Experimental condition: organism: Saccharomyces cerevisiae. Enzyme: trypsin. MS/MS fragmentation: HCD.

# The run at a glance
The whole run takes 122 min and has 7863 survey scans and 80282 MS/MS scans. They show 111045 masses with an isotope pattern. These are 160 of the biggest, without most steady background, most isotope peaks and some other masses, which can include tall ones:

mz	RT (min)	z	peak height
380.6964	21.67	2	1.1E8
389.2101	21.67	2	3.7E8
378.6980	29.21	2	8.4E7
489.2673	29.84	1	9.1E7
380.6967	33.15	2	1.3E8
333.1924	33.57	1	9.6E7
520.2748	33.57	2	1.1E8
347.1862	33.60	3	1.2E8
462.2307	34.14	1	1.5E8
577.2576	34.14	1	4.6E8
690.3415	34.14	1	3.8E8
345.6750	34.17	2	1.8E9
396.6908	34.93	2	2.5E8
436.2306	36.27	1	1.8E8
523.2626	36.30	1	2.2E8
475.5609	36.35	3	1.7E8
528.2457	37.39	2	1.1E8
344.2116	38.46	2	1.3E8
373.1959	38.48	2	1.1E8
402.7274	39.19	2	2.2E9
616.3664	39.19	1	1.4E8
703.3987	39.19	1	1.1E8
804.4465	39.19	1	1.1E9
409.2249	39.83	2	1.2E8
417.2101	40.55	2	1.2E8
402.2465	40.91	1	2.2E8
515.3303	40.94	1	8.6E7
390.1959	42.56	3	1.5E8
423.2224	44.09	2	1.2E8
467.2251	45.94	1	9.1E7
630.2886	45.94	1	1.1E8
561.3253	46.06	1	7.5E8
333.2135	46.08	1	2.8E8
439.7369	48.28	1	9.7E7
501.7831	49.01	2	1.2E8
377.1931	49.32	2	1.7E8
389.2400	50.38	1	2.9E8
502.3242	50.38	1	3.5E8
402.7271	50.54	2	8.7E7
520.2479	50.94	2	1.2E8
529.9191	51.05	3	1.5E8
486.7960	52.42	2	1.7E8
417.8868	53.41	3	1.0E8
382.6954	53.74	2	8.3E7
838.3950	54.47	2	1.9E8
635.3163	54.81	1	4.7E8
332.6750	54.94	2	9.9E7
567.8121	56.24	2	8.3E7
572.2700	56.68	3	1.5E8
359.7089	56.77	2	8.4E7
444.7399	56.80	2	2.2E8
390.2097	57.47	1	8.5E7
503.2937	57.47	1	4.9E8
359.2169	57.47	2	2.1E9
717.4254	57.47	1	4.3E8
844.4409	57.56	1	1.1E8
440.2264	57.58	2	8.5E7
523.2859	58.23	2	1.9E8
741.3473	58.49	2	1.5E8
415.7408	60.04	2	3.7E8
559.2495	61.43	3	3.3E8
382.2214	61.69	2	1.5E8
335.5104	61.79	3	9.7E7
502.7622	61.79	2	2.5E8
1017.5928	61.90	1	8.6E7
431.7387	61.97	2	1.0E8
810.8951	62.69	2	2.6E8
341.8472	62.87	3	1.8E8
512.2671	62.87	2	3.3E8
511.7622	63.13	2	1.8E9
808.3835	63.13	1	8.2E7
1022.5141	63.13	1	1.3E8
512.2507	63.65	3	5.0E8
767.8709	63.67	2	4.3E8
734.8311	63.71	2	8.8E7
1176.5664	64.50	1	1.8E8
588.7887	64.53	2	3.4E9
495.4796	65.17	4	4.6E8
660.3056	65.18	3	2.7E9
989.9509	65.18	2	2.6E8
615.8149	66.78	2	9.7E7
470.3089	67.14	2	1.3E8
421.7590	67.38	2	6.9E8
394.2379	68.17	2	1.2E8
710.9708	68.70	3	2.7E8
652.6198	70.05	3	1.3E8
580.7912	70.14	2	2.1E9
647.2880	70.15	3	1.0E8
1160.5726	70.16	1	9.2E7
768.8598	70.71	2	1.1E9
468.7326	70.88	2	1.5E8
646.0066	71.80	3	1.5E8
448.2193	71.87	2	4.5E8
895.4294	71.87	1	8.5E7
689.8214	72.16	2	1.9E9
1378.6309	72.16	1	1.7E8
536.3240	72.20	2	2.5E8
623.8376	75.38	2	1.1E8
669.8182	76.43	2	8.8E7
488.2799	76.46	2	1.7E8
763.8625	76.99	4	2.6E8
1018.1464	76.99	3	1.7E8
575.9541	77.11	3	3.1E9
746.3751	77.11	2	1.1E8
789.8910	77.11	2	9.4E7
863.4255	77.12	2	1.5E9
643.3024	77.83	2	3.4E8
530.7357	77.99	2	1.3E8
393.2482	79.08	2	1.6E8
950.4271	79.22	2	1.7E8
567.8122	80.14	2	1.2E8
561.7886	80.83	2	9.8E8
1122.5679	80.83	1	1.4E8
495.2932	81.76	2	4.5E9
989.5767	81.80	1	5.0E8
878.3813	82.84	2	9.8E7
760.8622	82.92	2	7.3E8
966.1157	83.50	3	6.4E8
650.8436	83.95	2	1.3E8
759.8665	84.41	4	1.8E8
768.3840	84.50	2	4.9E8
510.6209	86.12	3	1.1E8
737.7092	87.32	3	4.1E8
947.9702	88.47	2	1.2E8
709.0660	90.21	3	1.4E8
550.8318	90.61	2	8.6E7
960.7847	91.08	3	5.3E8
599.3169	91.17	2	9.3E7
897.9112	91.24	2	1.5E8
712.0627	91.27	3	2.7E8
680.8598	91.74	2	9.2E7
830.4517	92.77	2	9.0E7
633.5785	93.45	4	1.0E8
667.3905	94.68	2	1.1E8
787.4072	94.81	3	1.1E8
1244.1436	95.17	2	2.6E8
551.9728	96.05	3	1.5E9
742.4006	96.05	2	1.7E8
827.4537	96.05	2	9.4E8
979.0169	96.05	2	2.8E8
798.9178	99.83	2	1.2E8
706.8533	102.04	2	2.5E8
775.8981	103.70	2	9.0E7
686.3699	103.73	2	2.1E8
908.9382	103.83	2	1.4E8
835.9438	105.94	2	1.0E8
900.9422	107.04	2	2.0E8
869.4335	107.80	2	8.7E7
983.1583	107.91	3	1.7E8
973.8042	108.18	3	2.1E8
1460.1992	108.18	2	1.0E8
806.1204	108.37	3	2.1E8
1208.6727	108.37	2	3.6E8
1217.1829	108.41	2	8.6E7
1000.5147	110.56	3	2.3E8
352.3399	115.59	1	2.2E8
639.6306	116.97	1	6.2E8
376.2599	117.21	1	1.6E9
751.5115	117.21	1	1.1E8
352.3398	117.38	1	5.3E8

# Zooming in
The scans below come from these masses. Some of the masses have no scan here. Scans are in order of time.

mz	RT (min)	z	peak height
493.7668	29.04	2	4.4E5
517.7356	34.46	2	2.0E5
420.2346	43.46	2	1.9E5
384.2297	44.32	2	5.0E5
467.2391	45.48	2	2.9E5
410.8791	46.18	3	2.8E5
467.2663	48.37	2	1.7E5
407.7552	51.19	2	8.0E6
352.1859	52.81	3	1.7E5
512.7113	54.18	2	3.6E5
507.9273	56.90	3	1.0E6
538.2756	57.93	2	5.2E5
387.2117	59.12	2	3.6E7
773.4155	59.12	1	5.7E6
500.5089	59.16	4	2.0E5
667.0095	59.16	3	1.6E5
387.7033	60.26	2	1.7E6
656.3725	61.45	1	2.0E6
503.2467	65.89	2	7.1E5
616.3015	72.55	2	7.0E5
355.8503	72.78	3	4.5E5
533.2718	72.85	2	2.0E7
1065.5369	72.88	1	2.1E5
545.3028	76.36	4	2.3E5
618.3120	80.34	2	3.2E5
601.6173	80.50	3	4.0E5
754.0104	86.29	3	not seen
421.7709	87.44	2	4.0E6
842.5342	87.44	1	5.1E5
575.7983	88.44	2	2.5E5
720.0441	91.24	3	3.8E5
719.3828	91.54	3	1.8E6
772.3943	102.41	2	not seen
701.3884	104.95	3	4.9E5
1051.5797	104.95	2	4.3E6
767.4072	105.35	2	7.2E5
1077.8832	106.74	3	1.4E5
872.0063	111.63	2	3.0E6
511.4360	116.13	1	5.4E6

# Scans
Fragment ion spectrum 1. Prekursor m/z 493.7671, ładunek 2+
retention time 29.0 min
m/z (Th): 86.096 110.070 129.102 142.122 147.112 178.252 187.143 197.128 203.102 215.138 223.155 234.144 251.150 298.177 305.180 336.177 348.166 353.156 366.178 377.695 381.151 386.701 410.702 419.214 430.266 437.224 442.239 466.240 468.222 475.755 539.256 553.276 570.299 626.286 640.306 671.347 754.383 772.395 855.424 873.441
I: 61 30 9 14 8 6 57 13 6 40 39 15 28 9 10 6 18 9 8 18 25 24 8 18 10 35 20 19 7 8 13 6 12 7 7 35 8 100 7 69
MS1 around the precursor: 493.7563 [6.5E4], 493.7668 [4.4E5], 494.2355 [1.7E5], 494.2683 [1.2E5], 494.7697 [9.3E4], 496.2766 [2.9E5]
Fragment ions: Imm-L/I (86.096); Imm-H (110.070); y1-H2O (129.102); y1 (147.112); a2 (187.143); b2-H2O (197.128); internal TT (203.102); b2 (215.138); y2 (234.144); b3-H2O (298.177); y3 (305.180); y6 2+ (336.177); y7-H2O 2+ (377.695); y7 2+ (386.701); y8 2+ (437.224); y4 (442.239); internal TTQH (468.222); y5-NH3 (553.276); y5 (570.299); y6 (671.347); y7-H2O (754.383); y7 (772.395); y8-H2O (855.424); y8 (873.441)
Proposed peptide: ITTTQHASK (very strong)

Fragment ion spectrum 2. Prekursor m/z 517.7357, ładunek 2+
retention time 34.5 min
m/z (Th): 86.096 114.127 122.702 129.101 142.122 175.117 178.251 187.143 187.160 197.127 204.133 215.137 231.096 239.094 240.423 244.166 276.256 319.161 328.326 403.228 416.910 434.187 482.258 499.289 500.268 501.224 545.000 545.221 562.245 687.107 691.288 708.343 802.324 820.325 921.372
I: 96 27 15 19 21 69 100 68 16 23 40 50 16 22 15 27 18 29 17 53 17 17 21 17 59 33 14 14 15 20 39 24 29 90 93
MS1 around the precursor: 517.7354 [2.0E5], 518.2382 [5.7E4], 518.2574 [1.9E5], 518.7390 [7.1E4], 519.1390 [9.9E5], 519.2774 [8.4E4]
Fragment ions: Imm-L/I (86.096); y1-H2O (129.101); a2 (187.143); b2-H2O (197.127); y2 (204.133); b2 (215.137); internal TE (231.096); y3 (319.161); y4 (434.187); y5-NH3 (545.221); y5 (562.245); y6 (691.288); y7-H2O (802.324); y7 (820.325); y8 (921.372)
Proposed peptide: ITEEQDN[+0.9840]GK (very strong)

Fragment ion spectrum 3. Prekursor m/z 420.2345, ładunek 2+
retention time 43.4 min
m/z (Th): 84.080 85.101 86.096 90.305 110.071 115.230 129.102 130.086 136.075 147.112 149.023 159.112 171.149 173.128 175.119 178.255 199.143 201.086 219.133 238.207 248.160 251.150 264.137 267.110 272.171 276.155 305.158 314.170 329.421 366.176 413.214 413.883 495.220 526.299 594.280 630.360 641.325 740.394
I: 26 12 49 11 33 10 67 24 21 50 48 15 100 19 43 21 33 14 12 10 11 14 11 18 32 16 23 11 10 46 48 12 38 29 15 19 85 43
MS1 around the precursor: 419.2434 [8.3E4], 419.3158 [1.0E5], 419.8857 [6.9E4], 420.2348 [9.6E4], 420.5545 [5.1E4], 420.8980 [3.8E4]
Fragment ions: Imm-K-NH3 (84.080); Imm-L/I (86.096); Imm-H (110.071); y1-H2O (129.102); y1-NH3 (130.086); y1 (147.112); a2 (171.149); b2 (199.143); internal IH (251.150); internal HE (267.110); y2 (276.155); b3 (314.170); internal DIH (366.176); y3 (413.214); internal DIHE (495.220); y4 (526.299); y5 (641.325); y6 (740.394)
Proposed peptide: VVDIHEK (very strong)

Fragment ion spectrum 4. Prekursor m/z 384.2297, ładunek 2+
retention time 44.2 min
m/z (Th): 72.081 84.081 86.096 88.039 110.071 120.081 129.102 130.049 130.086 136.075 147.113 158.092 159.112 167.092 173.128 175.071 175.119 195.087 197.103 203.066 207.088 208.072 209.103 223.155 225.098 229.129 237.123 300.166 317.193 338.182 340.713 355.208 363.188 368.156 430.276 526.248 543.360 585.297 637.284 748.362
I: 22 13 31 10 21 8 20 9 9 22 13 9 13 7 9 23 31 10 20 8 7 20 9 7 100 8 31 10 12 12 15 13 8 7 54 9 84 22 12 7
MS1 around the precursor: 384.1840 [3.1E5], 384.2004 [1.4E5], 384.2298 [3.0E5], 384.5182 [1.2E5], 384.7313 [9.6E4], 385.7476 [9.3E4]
Fragment ions: Imm-L/I (86.096); Imm-H (110.071); y1-NH3 (158.092); y1 (175.119); a2 (197.103); b2-H2O (207.088); b2 (225.098); y2-NH3 (229.129); y3-NH3 (300.166); y3 (317.193); b3 (338.182); y6 2+ (340.713); y4 (430.276); y5 (543.360)
Proposed peptide: SHILAAR (very strong)

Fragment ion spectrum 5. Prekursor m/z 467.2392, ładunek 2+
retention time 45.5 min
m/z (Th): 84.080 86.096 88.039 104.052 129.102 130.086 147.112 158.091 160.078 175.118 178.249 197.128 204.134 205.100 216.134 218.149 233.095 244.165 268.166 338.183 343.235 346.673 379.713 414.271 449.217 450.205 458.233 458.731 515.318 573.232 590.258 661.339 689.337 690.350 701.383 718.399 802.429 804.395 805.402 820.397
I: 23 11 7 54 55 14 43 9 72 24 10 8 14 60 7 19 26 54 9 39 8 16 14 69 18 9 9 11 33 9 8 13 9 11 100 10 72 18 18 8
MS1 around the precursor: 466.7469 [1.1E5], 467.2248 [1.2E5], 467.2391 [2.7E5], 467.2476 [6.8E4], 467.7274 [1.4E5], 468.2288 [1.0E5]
Fragment ions: Imm-K-NH3 (84.080); Imm-M (104.052); y1-H2O (129.102); y1-NH3 (130.086); y1 (147.112); internal PV (197.128); a2 (205.100); y2 (218.149); b2 (233.095); internal PVA (268.166); y4 (414.271); p-H2O 2+ (458.233); p-H2O 2+ iso1 (458.731); y5 (515.318); y7 (701.383); y8 (802.429)
Proposed peptide: MTGETPVAK (very strong)

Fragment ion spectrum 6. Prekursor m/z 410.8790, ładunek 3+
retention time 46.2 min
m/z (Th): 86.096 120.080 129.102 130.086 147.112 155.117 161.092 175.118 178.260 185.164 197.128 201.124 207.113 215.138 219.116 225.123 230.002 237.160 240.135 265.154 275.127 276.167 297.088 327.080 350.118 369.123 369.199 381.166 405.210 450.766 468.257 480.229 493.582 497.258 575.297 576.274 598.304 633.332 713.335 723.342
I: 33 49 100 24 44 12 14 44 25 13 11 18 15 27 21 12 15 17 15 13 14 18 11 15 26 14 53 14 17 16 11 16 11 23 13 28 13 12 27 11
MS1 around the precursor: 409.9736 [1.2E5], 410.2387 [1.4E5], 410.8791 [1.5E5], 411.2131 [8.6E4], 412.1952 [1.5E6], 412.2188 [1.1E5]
Fragment ions: Imm-L/I (86.096); Imm-F (120.080); y1 (175.118); b2 (276.167); y3 (369.199); b3 (405.210); y4-NH3 (480.229); y4 (497.258); y5 (598.304); b5 (633.332); y6 (713.335)
Proposed peptide: FKEIDTQGHR (very strong)

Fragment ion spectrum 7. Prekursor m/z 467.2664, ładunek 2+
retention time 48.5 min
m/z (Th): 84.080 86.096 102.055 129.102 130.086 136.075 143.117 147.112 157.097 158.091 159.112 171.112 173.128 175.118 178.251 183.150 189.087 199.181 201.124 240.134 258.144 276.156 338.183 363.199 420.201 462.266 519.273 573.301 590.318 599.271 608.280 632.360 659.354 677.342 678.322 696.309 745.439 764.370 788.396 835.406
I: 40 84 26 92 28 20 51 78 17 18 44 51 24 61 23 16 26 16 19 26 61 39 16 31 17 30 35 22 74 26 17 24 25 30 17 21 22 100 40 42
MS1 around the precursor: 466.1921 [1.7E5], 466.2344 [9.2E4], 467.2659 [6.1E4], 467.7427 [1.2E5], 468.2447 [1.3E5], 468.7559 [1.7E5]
Fragment ions: Imm-K-NH3 (84.080); Imm-L/I (86.096); Imm-E (102.055); y1-H2O (129.102); y1-NH3 (130.086); y1 (147.112); b2 (189.087); y2-H2O (258.144); y2 (276.156); y4 (519.273); y5 (632.360); y6 (745.439)
Proposed peptide: TSLLKDEK (very strong)

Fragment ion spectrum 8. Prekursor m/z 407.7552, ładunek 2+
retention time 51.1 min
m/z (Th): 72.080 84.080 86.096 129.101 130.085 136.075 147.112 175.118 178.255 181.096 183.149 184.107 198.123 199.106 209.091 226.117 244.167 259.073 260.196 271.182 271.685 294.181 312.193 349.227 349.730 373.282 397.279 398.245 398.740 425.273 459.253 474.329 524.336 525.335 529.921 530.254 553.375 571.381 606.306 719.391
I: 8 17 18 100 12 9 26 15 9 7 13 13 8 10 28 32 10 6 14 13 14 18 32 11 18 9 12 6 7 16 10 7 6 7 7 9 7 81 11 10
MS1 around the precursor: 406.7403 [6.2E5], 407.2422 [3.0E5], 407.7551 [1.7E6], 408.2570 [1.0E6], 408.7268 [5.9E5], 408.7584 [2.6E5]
Fragment ions: Imm-K-NH3 (84.080); Imm-L/I (86.096); y1-H2O (129.101); y1-NH3 (130.085); y1 (147.112); b2-H2O (226.117); y2 (260.196); internal PTL-H2O (294.181); internal PTL (312.193); y3 (373.282); internal PTLI (425.273); y4 (474.329); y5-H2O (553.375); y5 (571.381)
Proposed peptide: DKPTLIK (strong)

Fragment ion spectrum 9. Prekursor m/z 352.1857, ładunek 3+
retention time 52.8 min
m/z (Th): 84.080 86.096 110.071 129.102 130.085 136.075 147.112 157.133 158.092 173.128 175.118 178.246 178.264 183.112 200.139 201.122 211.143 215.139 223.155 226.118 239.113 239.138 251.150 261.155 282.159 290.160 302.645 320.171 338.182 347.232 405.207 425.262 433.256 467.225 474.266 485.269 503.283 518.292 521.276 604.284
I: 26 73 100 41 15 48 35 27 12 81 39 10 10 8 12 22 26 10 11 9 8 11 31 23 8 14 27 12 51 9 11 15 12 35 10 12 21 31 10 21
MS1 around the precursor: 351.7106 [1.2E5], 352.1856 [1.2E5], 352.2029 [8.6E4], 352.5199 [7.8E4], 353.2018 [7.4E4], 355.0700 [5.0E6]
Fragment ions: Imm-L/I (86.096); Imm-H (110.071); Imm-Y (136.075); y1-NH3 (158.092); internal LS-CO (173.128); y1 (175.118); internal LS-H2O (183.112); internal LS (201.122); a2 (223.155); b2 (251.150); y4 2+ (302.645); b3-H2O (320.171); b3 (338.182); b4-H2O (433.256); y3 (467.225); y4 (604.284)
Proposed peptide: HLSIHEYR (very strong)

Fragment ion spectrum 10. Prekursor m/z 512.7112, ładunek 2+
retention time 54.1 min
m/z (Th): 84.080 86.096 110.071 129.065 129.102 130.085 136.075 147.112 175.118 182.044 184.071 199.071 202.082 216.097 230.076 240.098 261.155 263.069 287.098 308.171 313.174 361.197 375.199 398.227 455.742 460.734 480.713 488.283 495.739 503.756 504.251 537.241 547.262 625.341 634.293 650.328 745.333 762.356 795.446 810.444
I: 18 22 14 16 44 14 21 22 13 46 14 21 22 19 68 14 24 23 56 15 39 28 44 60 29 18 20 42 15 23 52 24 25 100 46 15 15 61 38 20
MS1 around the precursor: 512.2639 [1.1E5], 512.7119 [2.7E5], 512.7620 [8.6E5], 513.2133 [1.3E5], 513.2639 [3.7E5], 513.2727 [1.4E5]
Fragment ions: y1 (175.118); b2-CH4SO (199.071); b2 (263.069); y2 (361.197); p-CH4SO 2+ (480.713); y4 (547.262); y5 (634.293); y6 (762.356)
Proposed peptide: DM[+15.9949]QSGEWR (very strong)

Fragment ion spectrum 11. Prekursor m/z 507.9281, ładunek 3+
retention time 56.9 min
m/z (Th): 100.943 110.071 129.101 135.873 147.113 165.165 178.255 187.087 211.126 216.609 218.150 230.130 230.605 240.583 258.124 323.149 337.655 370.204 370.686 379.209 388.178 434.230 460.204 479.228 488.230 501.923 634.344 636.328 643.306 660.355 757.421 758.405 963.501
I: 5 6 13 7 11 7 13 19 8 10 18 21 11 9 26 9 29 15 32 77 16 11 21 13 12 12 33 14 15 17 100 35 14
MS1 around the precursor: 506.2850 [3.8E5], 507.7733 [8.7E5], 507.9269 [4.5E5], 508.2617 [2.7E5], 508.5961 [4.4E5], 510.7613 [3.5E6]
Fragment ions: Imm-H (110.071); y1-H2O (129.101); y1 (147.113); y2 (218.150); b4 2+ (230.605); b3 (323.149); b6 2+ (337.655); b7 2+ (388.178); y4 (434.230); b4 (460.204); b9-H2O 2+ (479.228); b9 2+ (488.230); p-H2O 3+ (501.923); y6 (634.344); y9 (963.501)
Proposed peptide: HNAHVDTISISEAK (very strong)

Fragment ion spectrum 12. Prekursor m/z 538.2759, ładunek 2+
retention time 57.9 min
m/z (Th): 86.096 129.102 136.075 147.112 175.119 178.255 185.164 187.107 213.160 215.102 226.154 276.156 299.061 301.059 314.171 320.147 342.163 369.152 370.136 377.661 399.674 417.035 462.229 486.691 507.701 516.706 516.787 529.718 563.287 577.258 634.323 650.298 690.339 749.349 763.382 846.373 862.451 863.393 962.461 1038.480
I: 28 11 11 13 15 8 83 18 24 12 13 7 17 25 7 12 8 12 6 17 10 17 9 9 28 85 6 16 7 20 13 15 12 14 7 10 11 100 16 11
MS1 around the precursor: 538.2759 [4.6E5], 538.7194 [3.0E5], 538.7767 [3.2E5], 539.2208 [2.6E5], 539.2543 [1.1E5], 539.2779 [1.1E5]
Fragment ions: Imm-L/I (86.096); y1-H2O (129.102); y1 (147.112); a2 (185.164); b2 (213.160); y2 (276.156); y4 (563.287); y5 (634.323); y6 (749.349); y7-NH3 (846.373); y7 (863.393); y8 (962.461)
Proposed peptide: LVNDAC[+71.0371]IEK (strong)

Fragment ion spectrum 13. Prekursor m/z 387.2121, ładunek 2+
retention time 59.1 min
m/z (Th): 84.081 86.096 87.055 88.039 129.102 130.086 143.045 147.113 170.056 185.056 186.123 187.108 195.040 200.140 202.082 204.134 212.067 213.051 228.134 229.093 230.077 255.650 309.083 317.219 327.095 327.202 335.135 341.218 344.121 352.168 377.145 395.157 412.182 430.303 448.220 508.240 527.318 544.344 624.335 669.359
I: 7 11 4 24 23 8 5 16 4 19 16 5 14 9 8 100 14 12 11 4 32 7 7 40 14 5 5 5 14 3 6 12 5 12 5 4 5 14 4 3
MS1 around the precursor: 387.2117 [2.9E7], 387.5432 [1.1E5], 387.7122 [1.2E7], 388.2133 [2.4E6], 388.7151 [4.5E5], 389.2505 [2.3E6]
Fragment ions: Imm-K-NH3 (84.081); Imm-L/I (86.096); Imm-N (87.055); a1 (88.039); y1-H2O (129.102); y1-NH3 (130.086); y1 (147.113); y2-H2O (186.123); y2-NH3 (187.108); internal NL-CO (200.140); a2 (202.082); y2 (204.134); b2-H2O (212.067); b2-NH3 (213.051); internal NL (228.134); internal NN (229.093); b2 (230.077); y3 (317.219); b3-NH3 (327.095); internal NLL (341.218); b3 (344.121); y4 (430.303); y5-NH3 (527.318); y5 (544.344)
Proposed peptide: DNNLLGK (very strong)

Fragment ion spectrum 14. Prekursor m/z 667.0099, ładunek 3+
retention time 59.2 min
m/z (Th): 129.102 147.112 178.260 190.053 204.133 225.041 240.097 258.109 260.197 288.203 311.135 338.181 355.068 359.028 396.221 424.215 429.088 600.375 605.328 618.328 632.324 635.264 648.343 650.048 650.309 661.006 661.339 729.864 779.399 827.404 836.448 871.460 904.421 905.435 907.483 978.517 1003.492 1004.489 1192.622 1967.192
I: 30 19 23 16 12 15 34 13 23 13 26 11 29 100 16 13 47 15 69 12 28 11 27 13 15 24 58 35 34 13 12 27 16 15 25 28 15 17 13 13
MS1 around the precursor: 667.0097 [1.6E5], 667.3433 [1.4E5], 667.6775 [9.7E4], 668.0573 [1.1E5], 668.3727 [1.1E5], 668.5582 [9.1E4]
Fragment ions: y1-H2O (129.102); y1 (147.112); b2-H2O (240.097); b2 (258.109); b3-H2O (311.135); b4-H2O (424.215); y5 (605.328); p-H2O 3+ (661.006); y12 2+ (661.339); y13 2+ (729.864); y14 2+ (779.399); y16 2+ (871.460); b8-H2O (904.421); y8 (907.483); y9 (978.517); b9-H2O (1003.492); b9-H2O iso1 (1004.489); y11 (1192.622)
Proposed peptide: EQAIVHEDVASSKPPTYK (very strong)

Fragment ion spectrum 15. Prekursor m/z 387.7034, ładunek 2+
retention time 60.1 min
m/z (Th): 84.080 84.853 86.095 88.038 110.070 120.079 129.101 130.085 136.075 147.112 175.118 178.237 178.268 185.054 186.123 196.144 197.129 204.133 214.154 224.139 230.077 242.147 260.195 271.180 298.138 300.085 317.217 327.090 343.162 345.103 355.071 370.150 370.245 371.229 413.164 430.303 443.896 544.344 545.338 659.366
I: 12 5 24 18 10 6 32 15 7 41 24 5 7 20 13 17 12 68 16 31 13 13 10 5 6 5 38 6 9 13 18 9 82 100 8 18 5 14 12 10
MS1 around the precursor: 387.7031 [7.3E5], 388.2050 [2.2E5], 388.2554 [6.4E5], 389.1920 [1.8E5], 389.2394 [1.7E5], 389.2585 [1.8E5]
Compared with scan 13, this peptide measures about 0.98 Da heavier. The peaks in common include that scan's b2, y1, y2, y3 and y4. Moved by the same mass: scan 13's b3 to 345.103, y5 to 545.338.
Fragment ions: Imm-K-NH3 (84.080); Imm-L/I (86.095); a1 (88.038); y1-H2O (129.101); y1-NH3 (130.085); y1 (147.112); y2-H2O (186.123); y2 (204.133); b2 (230.077); y3 (317.217); b3-H2O (327.090); internal NN[+0.9840]L (343.162); b3 (345.103); y4 (430.303); y5 (545.338); y6 (659.366)
Proposed peptide: DNN[+0.9840]LLGK (moderate); alternatively DN[+0.9840]NLLGK (very weak)

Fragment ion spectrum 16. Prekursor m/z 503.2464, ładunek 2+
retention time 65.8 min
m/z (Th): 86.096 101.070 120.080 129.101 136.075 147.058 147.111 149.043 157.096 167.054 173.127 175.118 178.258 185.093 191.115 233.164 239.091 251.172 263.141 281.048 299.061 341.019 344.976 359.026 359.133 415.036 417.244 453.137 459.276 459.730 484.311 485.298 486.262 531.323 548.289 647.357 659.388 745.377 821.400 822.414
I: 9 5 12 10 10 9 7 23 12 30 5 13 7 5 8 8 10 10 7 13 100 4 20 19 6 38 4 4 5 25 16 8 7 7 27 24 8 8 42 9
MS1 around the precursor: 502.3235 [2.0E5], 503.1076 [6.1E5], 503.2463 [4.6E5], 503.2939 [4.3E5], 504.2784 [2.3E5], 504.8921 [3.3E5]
Fragment ions: Imm-L/I (86.096); a2 (157.096); y1 (175.118); b2 (185.093); b3 (359.133); y3 (417.244); y7 2+ (459.730); y4 (548.289); y5 (647.357); y6 (821.400)
Proposed peptide: SPC[+71.0371]VMIER (strong)

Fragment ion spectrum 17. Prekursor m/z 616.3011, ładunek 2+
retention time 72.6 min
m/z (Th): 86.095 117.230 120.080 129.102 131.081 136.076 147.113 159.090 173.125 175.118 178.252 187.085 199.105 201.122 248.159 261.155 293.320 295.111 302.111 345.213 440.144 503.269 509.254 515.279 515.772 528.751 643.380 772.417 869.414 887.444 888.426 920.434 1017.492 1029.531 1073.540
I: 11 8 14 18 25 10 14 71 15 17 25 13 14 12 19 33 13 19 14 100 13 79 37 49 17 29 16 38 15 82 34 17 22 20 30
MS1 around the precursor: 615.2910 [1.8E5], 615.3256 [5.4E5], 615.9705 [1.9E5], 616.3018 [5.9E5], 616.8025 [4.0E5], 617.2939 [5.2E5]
Fragment ions: Imm-L/I (86.095); y1-H2O (129.102); a2 (131.081); y1 (147.113); Imm-W (159.090); y2 (248.159); internal WD (302.111); y3 (345.213); y9-NH3 2+ (528.751); y6 (643.380); y7 (772.417); y8 (887.444); y9 (1073.540)
Proposed peptide: SAWDEQGLPTK (very strong)

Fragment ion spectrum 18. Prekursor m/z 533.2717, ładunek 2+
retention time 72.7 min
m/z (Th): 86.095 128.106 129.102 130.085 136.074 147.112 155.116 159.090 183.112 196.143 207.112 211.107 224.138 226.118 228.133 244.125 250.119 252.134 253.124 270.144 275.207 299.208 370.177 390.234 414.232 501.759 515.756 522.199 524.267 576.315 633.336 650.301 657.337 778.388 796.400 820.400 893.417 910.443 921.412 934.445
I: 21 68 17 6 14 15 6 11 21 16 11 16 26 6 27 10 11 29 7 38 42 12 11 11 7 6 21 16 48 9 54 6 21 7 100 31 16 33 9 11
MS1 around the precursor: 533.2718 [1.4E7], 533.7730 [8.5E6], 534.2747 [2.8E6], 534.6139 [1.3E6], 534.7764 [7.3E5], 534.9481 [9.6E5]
Fragment ions: Imm-L/I (86.095); a1 (128.106); y1-H2O (129.102); y1-NH3 (130.085); Imm-Y (136.074); y1 (147.112); Imm-W (159.090); b2-H2O (252.134); b2 (270.144); y2 (275.207); y3 (390.234); internal YGWD (522.199); p-H2O 2+ (524.267); y4 (576.315); y5 (633.336); y6-H2O (778.388); y6 (796.400); y7-NH3 (893.417); y7 (910.443)
Proposed peptide: [+42.0106]-LNYGWDKK (strong)

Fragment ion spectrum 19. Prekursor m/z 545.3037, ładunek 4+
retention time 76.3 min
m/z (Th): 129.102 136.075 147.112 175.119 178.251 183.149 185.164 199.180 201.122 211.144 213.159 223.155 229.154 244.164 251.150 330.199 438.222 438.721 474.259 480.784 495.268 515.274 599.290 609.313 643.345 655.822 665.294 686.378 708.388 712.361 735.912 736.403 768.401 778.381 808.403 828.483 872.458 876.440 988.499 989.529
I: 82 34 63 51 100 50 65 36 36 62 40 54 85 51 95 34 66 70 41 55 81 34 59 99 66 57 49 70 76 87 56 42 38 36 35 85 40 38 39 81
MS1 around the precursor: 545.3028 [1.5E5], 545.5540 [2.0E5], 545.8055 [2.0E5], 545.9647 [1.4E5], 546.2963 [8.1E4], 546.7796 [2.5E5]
Fragment ions: y1-H2O (129.102); y1 (147.112); a2 (223.155); y2-NH3 (229.154); b2 (251.150); b4 (495.268); b5 (609.313); y18 3+ (643.345); y13 2+ (686.378); b6 (708.388); y14 2+ (735.912); y8 (828.483)
Proposed peptide: HLPFNVVN[+0.9840]KDGKPAVEVSVK (strong)

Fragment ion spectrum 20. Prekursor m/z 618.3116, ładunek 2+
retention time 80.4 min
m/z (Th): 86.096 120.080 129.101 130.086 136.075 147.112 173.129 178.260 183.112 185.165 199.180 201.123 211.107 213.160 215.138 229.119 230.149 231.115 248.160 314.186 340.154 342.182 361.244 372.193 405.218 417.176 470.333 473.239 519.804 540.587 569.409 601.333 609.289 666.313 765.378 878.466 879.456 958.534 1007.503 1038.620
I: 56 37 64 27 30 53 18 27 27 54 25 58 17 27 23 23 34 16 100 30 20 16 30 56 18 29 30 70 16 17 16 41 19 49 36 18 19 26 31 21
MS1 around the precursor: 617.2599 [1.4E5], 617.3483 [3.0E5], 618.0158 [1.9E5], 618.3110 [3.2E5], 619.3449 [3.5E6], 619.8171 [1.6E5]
Fragment ions: Imm-L/I (86.096); Imm-F (120.080); y1-H2O (129.101); y1-NH3 (130.086); y1 (147.112); a2 (201.123); b2-H2O (211.107); b2 (229.119); b3-H2O (340.154); y3-H2O (405.218); y5 (666.313); y6 (765.378); y7 (878.466); y8 (1007.503)
Proposed peptide: EVELVDQEFK (strong)

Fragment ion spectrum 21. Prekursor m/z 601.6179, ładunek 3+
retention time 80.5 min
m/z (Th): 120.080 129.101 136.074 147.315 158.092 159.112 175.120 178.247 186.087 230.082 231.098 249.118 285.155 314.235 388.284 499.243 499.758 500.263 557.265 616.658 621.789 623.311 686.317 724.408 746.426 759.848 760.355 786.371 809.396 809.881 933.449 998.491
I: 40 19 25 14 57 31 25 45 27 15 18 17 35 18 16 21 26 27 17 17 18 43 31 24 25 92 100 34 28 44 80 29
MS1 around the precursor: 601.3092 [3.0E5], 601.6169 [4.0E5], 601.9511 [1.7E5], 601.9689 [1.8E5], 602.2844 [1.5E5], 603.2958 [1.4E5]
Fragment ions: Imm-F (120.080); a2 (158.092); y1 (175.120); b2 (186.087); b3 (285.155); y8 2+ (499.758); y8 2+ iso1 (500.263); y9 2+ (557.265); y10 2+ (621.789); y11 2+ (686.317); y6 (746.426); y12 2+ (759.848); y12 2+ iso1 (760.355); y13 2+ (809.396); y8 (998.491)
Proposed peptide: NAVFEEDHDEMVIVR (very strong)

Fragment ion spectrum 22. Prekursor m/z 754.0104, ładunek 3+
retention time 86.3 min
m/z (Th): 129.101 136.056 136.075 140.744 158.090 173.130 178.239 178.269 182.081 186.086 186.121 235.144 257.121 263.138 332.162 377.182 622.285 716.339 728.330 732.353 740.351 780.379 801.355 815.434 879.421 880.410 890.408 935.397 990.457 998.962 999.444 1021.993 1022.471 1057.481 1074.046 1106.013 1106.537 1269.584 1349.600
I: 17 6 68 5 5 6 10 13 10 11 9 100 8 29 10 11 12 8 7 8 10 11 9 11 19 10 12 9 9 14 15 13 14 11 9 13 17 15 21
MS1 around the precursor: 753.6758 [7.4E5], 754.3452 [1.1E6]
Fragment ions: no ion series assigned
Proposed peptide: no confident match

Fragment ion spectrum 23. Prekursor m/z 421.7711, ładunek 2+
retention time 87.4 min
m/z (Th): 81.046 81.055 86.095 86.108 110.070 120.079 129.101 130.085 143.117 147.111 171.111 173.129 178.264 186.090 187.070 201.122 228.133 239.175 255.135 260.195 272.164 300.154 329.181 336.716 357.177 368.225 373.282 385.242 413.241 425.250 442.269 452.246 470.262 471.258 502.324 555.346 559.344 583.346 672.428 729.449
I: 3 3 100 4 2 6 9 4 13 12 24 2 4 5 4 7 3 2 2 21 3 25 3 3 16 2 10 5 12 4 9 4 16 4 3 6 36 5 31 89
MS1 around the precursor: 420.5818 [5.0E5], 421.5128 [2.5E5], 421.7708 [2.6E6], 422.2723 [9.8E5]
Fragment ions: Imm-L/I (86.095); y1-H2O (129.101); y1-NH3 (130.085); a2 (143.117); y1 (147.111); b2 (171.111); internal GE (187.070); internal GLG (228.133); y2 (260.195); internal LGE (300.154); y6 2+ (336.716); internal GLGE (357.177); y3 (373.282); internal LGEI (413.241); a5 (442.269); b5-H2O (452.246); b5 (470.262); y4 (502.324); a6 (555.346); y5 (559.344); b6 (583.346); y6 (672.428); y7 (729.449)
Proposed peptide: LGLGEIIK (strong)

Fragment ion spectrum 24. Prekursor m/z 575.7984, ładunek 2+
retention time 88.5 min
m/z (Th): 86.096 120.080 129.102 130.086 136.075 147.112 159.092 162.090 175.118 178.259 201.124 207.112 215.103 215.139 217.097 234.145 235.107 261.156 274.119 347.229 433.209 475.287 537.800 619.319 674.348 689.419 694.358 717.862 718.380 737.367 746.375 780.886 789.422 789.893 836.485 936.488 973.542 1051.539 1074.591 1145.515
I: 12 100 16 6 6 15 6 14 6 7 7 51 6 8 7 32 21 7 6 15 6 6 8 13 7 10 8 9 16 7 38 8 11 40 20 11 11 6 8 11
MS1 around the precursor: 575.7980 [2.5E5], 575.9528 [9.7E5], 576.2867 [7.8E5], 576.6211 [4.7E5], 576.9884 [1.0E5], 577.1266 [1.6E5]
Fragment ions: Imm-F (120.080); y1-H2O (129.102); y1-NH3 (130.086); y1 (147.112); Imm-W (159.092); b2 (215.103); y2 (261.156); b4 (433.209); y5 (619.319); y6 (718.380); y7 (789.422); y8 (936.488)
Proposed peptide: VDFAVTWANK (very strong)

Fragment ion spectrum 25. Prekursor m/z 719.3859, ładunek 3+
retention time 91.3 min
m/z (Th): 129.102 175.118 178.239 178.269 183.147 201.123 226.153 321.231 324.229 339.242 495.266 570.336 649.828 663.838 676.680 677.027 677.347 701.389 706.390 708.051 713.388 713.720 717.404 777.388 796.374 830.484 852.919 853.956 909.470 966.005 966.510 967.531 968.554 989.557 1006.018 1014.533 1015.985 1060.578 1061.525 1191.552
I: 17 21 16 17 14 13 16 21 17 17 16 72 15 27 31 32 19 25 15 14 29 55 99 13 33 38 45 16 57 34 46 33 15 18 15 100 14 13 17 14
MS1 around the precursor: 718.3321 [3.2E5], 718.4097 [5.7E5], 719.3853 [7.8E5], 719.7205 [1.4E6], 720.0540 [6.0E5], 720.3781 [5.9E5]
Fragment ions: y1 (175.118); internal IS (201.123); b2 (226.153); b3-H2O (321.231); internal PIL (324.229); b3 (339.242); y5 (570.336); b12 2+ (663.838); p-H2O 3+ (713.388); p-NH3 3+ (713.720); y6 (717.404); y14 2+ (796.374); y7 (830.484); y15 2+ (852.919); y16 2+ (909.470); y17 2+ (966.005); y17 2+ iso1 (966.510); y8 (967.531); y18-NH3 2+ (1006.018); y18 2+ (1014.533)
Proposed peptide: KPILISAAEEDHIFPANLR + a sodium ion in place of a proton (+21.982 Da) (site open) (strong)

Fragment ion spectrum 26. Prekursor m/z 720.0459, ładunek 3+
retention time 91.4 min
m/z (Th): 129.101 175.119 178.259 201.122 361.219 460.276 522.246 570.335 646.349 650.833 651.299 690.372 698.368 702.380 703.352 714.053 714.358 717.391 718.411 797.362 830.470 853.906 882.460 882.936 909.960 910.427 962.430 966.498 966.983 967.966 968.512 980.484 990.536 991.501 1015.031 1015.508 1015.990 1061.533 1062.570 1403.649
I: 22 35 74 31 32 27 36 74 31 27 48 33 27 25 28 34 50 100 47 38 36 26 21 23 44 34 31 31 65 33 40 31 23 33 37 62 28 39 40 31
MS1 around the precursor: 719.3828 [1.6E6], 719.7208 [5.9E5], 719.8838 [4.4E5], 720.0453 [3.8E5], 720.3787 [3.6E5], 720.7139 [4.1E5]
Fragment ions: y1 (175.119); y5 (570.335); p-H2O 3+ (714.053); p-NH3 3+ (714.358); y6 (717.391); y14 2+ (797.362); y15 2+ (853.906); y17 2+ (966.983); y18 2+ (1015.508)
Proposed peptide: KPILISAAEEDHIFPANLR with an aluminium ion in place of three protons (+23.958 Da); the site is not settled (weak)

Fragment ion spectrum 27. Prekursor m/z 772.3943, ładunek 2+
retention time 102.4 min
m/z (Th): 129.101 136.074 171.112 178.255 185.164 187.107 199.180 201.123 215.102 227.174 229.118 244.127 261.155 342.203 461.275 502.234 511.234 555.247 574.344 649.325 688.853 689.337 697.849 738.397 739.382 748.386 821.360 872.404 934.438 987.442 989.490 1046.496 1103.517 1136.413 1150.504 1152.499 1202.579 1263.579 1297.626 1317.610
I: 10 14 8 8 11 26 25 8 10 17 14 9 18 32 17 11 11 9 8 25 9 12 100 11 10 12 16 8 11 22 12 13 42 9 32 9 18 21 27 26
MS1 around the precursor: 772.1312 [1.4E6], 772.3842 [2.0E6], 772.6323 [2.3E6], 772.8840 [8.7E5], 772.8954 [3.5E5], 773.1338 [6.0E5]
Fragment ions: y1-H2O (129.101); a2 (199.180); b2 (227.174); b3 (342.203); y9 (1046.496); y10 (1103.517); y11 (1202.579); y12 (1317.610)
Proposed peptide: ILDVGGGFQFESFK (strong)

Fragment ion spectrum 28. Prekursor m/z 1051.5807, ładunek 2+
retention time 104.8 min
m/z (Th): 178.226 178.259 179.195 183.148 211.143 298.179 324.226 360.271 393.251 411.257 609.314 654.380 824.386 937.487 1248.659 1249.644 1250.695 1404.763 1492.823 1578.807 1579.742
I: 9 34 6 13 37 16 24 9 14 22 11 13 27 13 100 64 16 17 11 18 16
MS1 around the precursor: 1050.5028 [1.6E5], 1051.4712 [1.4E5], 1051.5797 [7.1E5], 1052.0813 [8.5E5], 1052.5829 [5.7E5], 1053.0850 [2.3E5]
Fragment ions: internal LP-CO (183.148); internal LP (211.143); b3 (298.179); internal LPL (324.226); b4-H2O (393.251); b4 (411.257); y7 (824.386); y8 (937.487); y11 (1248.659); y13 (1404.763); y15 (1578.807)
Proposed peptide: SLPLLSSGVPTIISQSNFNK (strong)

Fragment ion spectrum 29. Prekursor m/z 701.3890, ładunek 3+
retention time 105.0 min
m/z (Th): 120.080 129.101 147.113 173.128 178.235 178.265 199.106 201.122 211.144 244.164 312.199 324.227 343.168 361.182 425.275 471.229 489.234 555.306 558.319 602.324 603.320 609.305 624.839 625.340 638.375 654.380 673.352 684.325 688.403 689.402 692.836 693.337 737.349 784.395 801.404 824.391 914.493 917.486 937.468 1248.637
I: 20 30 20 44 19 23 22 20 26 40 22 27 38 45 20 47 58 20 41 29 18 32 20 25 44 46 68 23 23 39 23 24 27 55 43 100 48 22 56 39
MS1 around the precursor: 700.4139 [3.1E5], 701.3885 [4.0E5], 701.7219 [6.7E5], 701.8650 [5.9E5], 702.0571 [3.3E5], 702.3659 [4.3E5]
The same neutral mass as scan 28, at another charge and at about the same time. Recurring here: scan 28's y7, y8 and y11.
Fragment ions: Imm-F (120.080); y1-H2O (129.101); y1 (147.113); a2 (173.128); b2 (201.122); internal LPL (324.227); internal PTII (425.275); y5 (609.305); y11 2+ (624.839); y11 2+ iso1 (625.340); y6 (737.349); y7 (824.391); y8 (937.468); y11 (1248.637)
Proposed peptide: SLPLLSSGVPTIISQSNFNK (strong)

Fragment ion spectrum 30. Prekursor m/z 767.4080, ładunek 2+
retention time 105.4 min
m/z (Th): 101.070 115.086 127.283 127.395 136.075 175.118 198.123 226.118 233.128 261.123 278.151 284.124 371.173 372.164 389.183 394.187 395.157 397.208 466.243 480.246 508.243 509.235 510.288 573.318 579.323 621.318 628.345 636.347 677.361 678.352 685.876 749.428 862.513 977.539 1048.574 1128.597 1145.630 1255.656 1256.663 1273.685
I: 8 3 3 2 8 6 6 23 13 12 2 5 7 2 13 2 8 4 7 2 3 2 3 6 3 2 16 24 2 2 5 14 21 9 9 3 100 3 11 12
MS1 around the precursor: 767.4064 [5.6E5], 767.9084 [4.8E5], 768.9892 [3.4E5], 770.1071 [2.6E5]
Fragment ions: Imm-Q (101.070); Imm-Y (136.075); y1 (175.118); internal PQ-CO (198.123); internal PQ (226.118); a2 (233.128); b2 (261.123); internal PAD (284.124); b3-H2O (371.173); b3 (389.183); internal PADL (397.208); y3 (466.243); internal PQPAD (509.235); internal PADLL (510.288); y10 2+ (573.318); y4 (579.323); y11-H2O 2+ (628.345); y5 (636.347); y12-NH3 2+ (677.361); y12 2+ (685.876); y6 (749.428); y7 (862.513); y8 (977.539); y9 (1048.574); y10-NH3 (1128.597); y10 (1145.630); y11-NH3 (1256.663); y11 (1273.685)
Proposed peptide: YPQPADLLGIYQR (very strong)

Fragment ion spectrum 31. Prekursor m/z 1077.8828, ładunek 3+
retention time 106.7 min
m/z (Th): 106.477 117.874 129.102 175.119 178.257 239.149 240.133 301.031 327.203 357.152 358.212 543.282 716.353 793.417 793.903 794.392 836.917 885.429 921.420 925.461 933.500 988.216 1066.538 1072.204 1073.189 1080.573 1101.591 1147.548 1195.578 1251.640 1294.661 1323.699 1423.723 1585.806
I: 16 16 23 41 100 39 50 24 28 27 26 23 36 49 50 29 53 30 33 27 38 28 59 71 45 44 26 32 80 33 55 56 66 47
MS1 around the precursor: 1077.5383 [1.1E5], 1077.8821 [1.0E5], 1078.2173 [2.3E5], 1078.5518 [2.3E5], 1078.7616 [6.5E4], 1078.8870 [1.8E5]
Fragment ions: y1 (175.119); b2-H2O (239.149); b2-NH3 (240.133); b3 (358.212); y13 2+ (716.353); y15 2+ (793.417); y16 2+ (836.917); y17-H2O 2+ (885.429); y9 (933.500); p-NH3 3+ (1072.204); y10 (1080.573); y11 (1195.578); y12 (1294.661); y15 (1585.806)
Proposed peptide: QKTDGNSFLINLIDSPGHVDFSSEVTAALR (strong)

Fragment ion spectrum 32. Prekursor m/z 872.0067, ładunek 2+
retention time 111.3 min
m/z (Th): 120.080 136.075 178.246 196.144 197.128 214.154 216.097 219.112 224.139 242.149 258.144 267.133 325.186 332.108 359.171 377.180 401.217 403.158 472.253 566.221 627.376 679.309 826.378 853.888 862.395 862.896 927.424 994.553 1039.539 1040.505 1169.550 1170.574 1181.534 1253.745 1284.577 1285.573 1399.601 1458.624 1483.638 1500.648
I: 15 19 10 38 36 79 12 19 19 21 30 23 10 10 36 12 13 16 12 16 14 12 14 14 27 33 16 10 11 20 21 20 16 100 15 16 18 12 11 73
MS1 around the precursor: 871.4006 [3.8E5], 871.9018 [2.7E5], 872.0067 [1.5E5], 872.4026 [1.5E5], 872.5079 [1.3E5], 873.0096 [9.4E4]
Fragment ions: Imm-F (120.080); b2 (219.112); b4-H2O (359.171); b4 (377.180); b5-H2O (472.253); y12 2+ (627.376); y12 (1253.745)
Proposed peptide: FAASIPSVVNVLDAVIK (weak)

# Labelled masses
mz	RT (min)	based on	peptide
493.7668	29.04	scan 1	ITTTQHASK
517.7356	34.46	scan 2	ITEEQDN[+0.9840]GK
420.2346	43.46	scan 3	VVDIHEK
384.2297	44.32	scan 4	SHILAAR
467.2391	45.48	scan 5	MTGETPVAK
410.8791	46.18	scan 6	FKEIDTQGHR
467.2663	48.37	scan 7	TSLLKDEK
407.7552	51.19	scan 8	DKPTLIK
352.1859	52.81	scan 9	HLSIHEYR
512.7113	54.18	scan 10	DM[+15.9949]QSGEWR
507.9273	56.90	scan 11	HNAHVDTISISEAK
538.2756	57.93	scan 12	LVNDAC[+71.0371]IEK
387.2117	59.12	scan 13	DNNLLGK
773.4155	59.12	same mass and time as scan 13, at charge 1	DNNLLGK
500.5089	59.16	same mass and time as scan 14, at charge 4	EQAIVHEDVASSKPPTYK
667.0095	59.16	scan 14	EQAIVHEDVASSKPPTYK
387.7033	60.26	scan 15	DNN[+0.9840]LLGK (site uncertain)
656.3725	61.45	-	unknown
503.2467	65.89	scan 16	SPC[+71.0371]VMIER
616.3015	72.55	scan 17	SAWDEQGLPTK
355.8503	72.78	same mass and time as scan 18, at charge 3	[+42.0106]-LNYGWDKK
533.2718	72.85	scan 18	[+42.0106]-LNYGWDKK
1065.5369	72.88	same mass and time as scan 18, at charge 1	[+42.0106]-LNYGWDKK
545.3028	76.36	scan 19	HLPFNVVN[+0.9840]KDGKPAVEVSVK
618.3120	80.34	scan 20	EVELVDQEFK
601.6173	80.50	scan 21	NAVFEEDHDEMVIVR
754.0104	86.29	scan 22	unknown
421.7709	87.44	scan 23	LGLGEIIK
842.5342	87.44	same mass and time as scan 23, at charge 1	LGLGEIIK
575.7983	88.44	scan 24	VDFAVTWANK
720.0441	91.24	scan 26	KPILISAAEEDHIFPANLR, carrying an aluminium ion in place of three protons (+23.958 Da) at an undetermined site (only a guess)
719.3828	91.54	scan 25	KPILISAAEEDHIFPANLR and a sodium ion in place of a proton (+21.982 Da), position not fixed by the fragments
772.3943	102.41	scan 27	ILDVGGGFQFESFK
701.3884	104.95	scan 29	SLPLLSSGVPTIISQSNFNK
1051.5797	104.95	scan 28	SLPLLSSGVPTIISQSNFNK
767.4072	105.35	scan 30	YPQPADLLGIYQR
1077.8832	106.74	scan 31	QKTDGNSFLINLIDSPGHVDFSSEVTAALR
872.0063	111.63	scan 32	FAASIPSVVNVLDAVIK (uncertain)
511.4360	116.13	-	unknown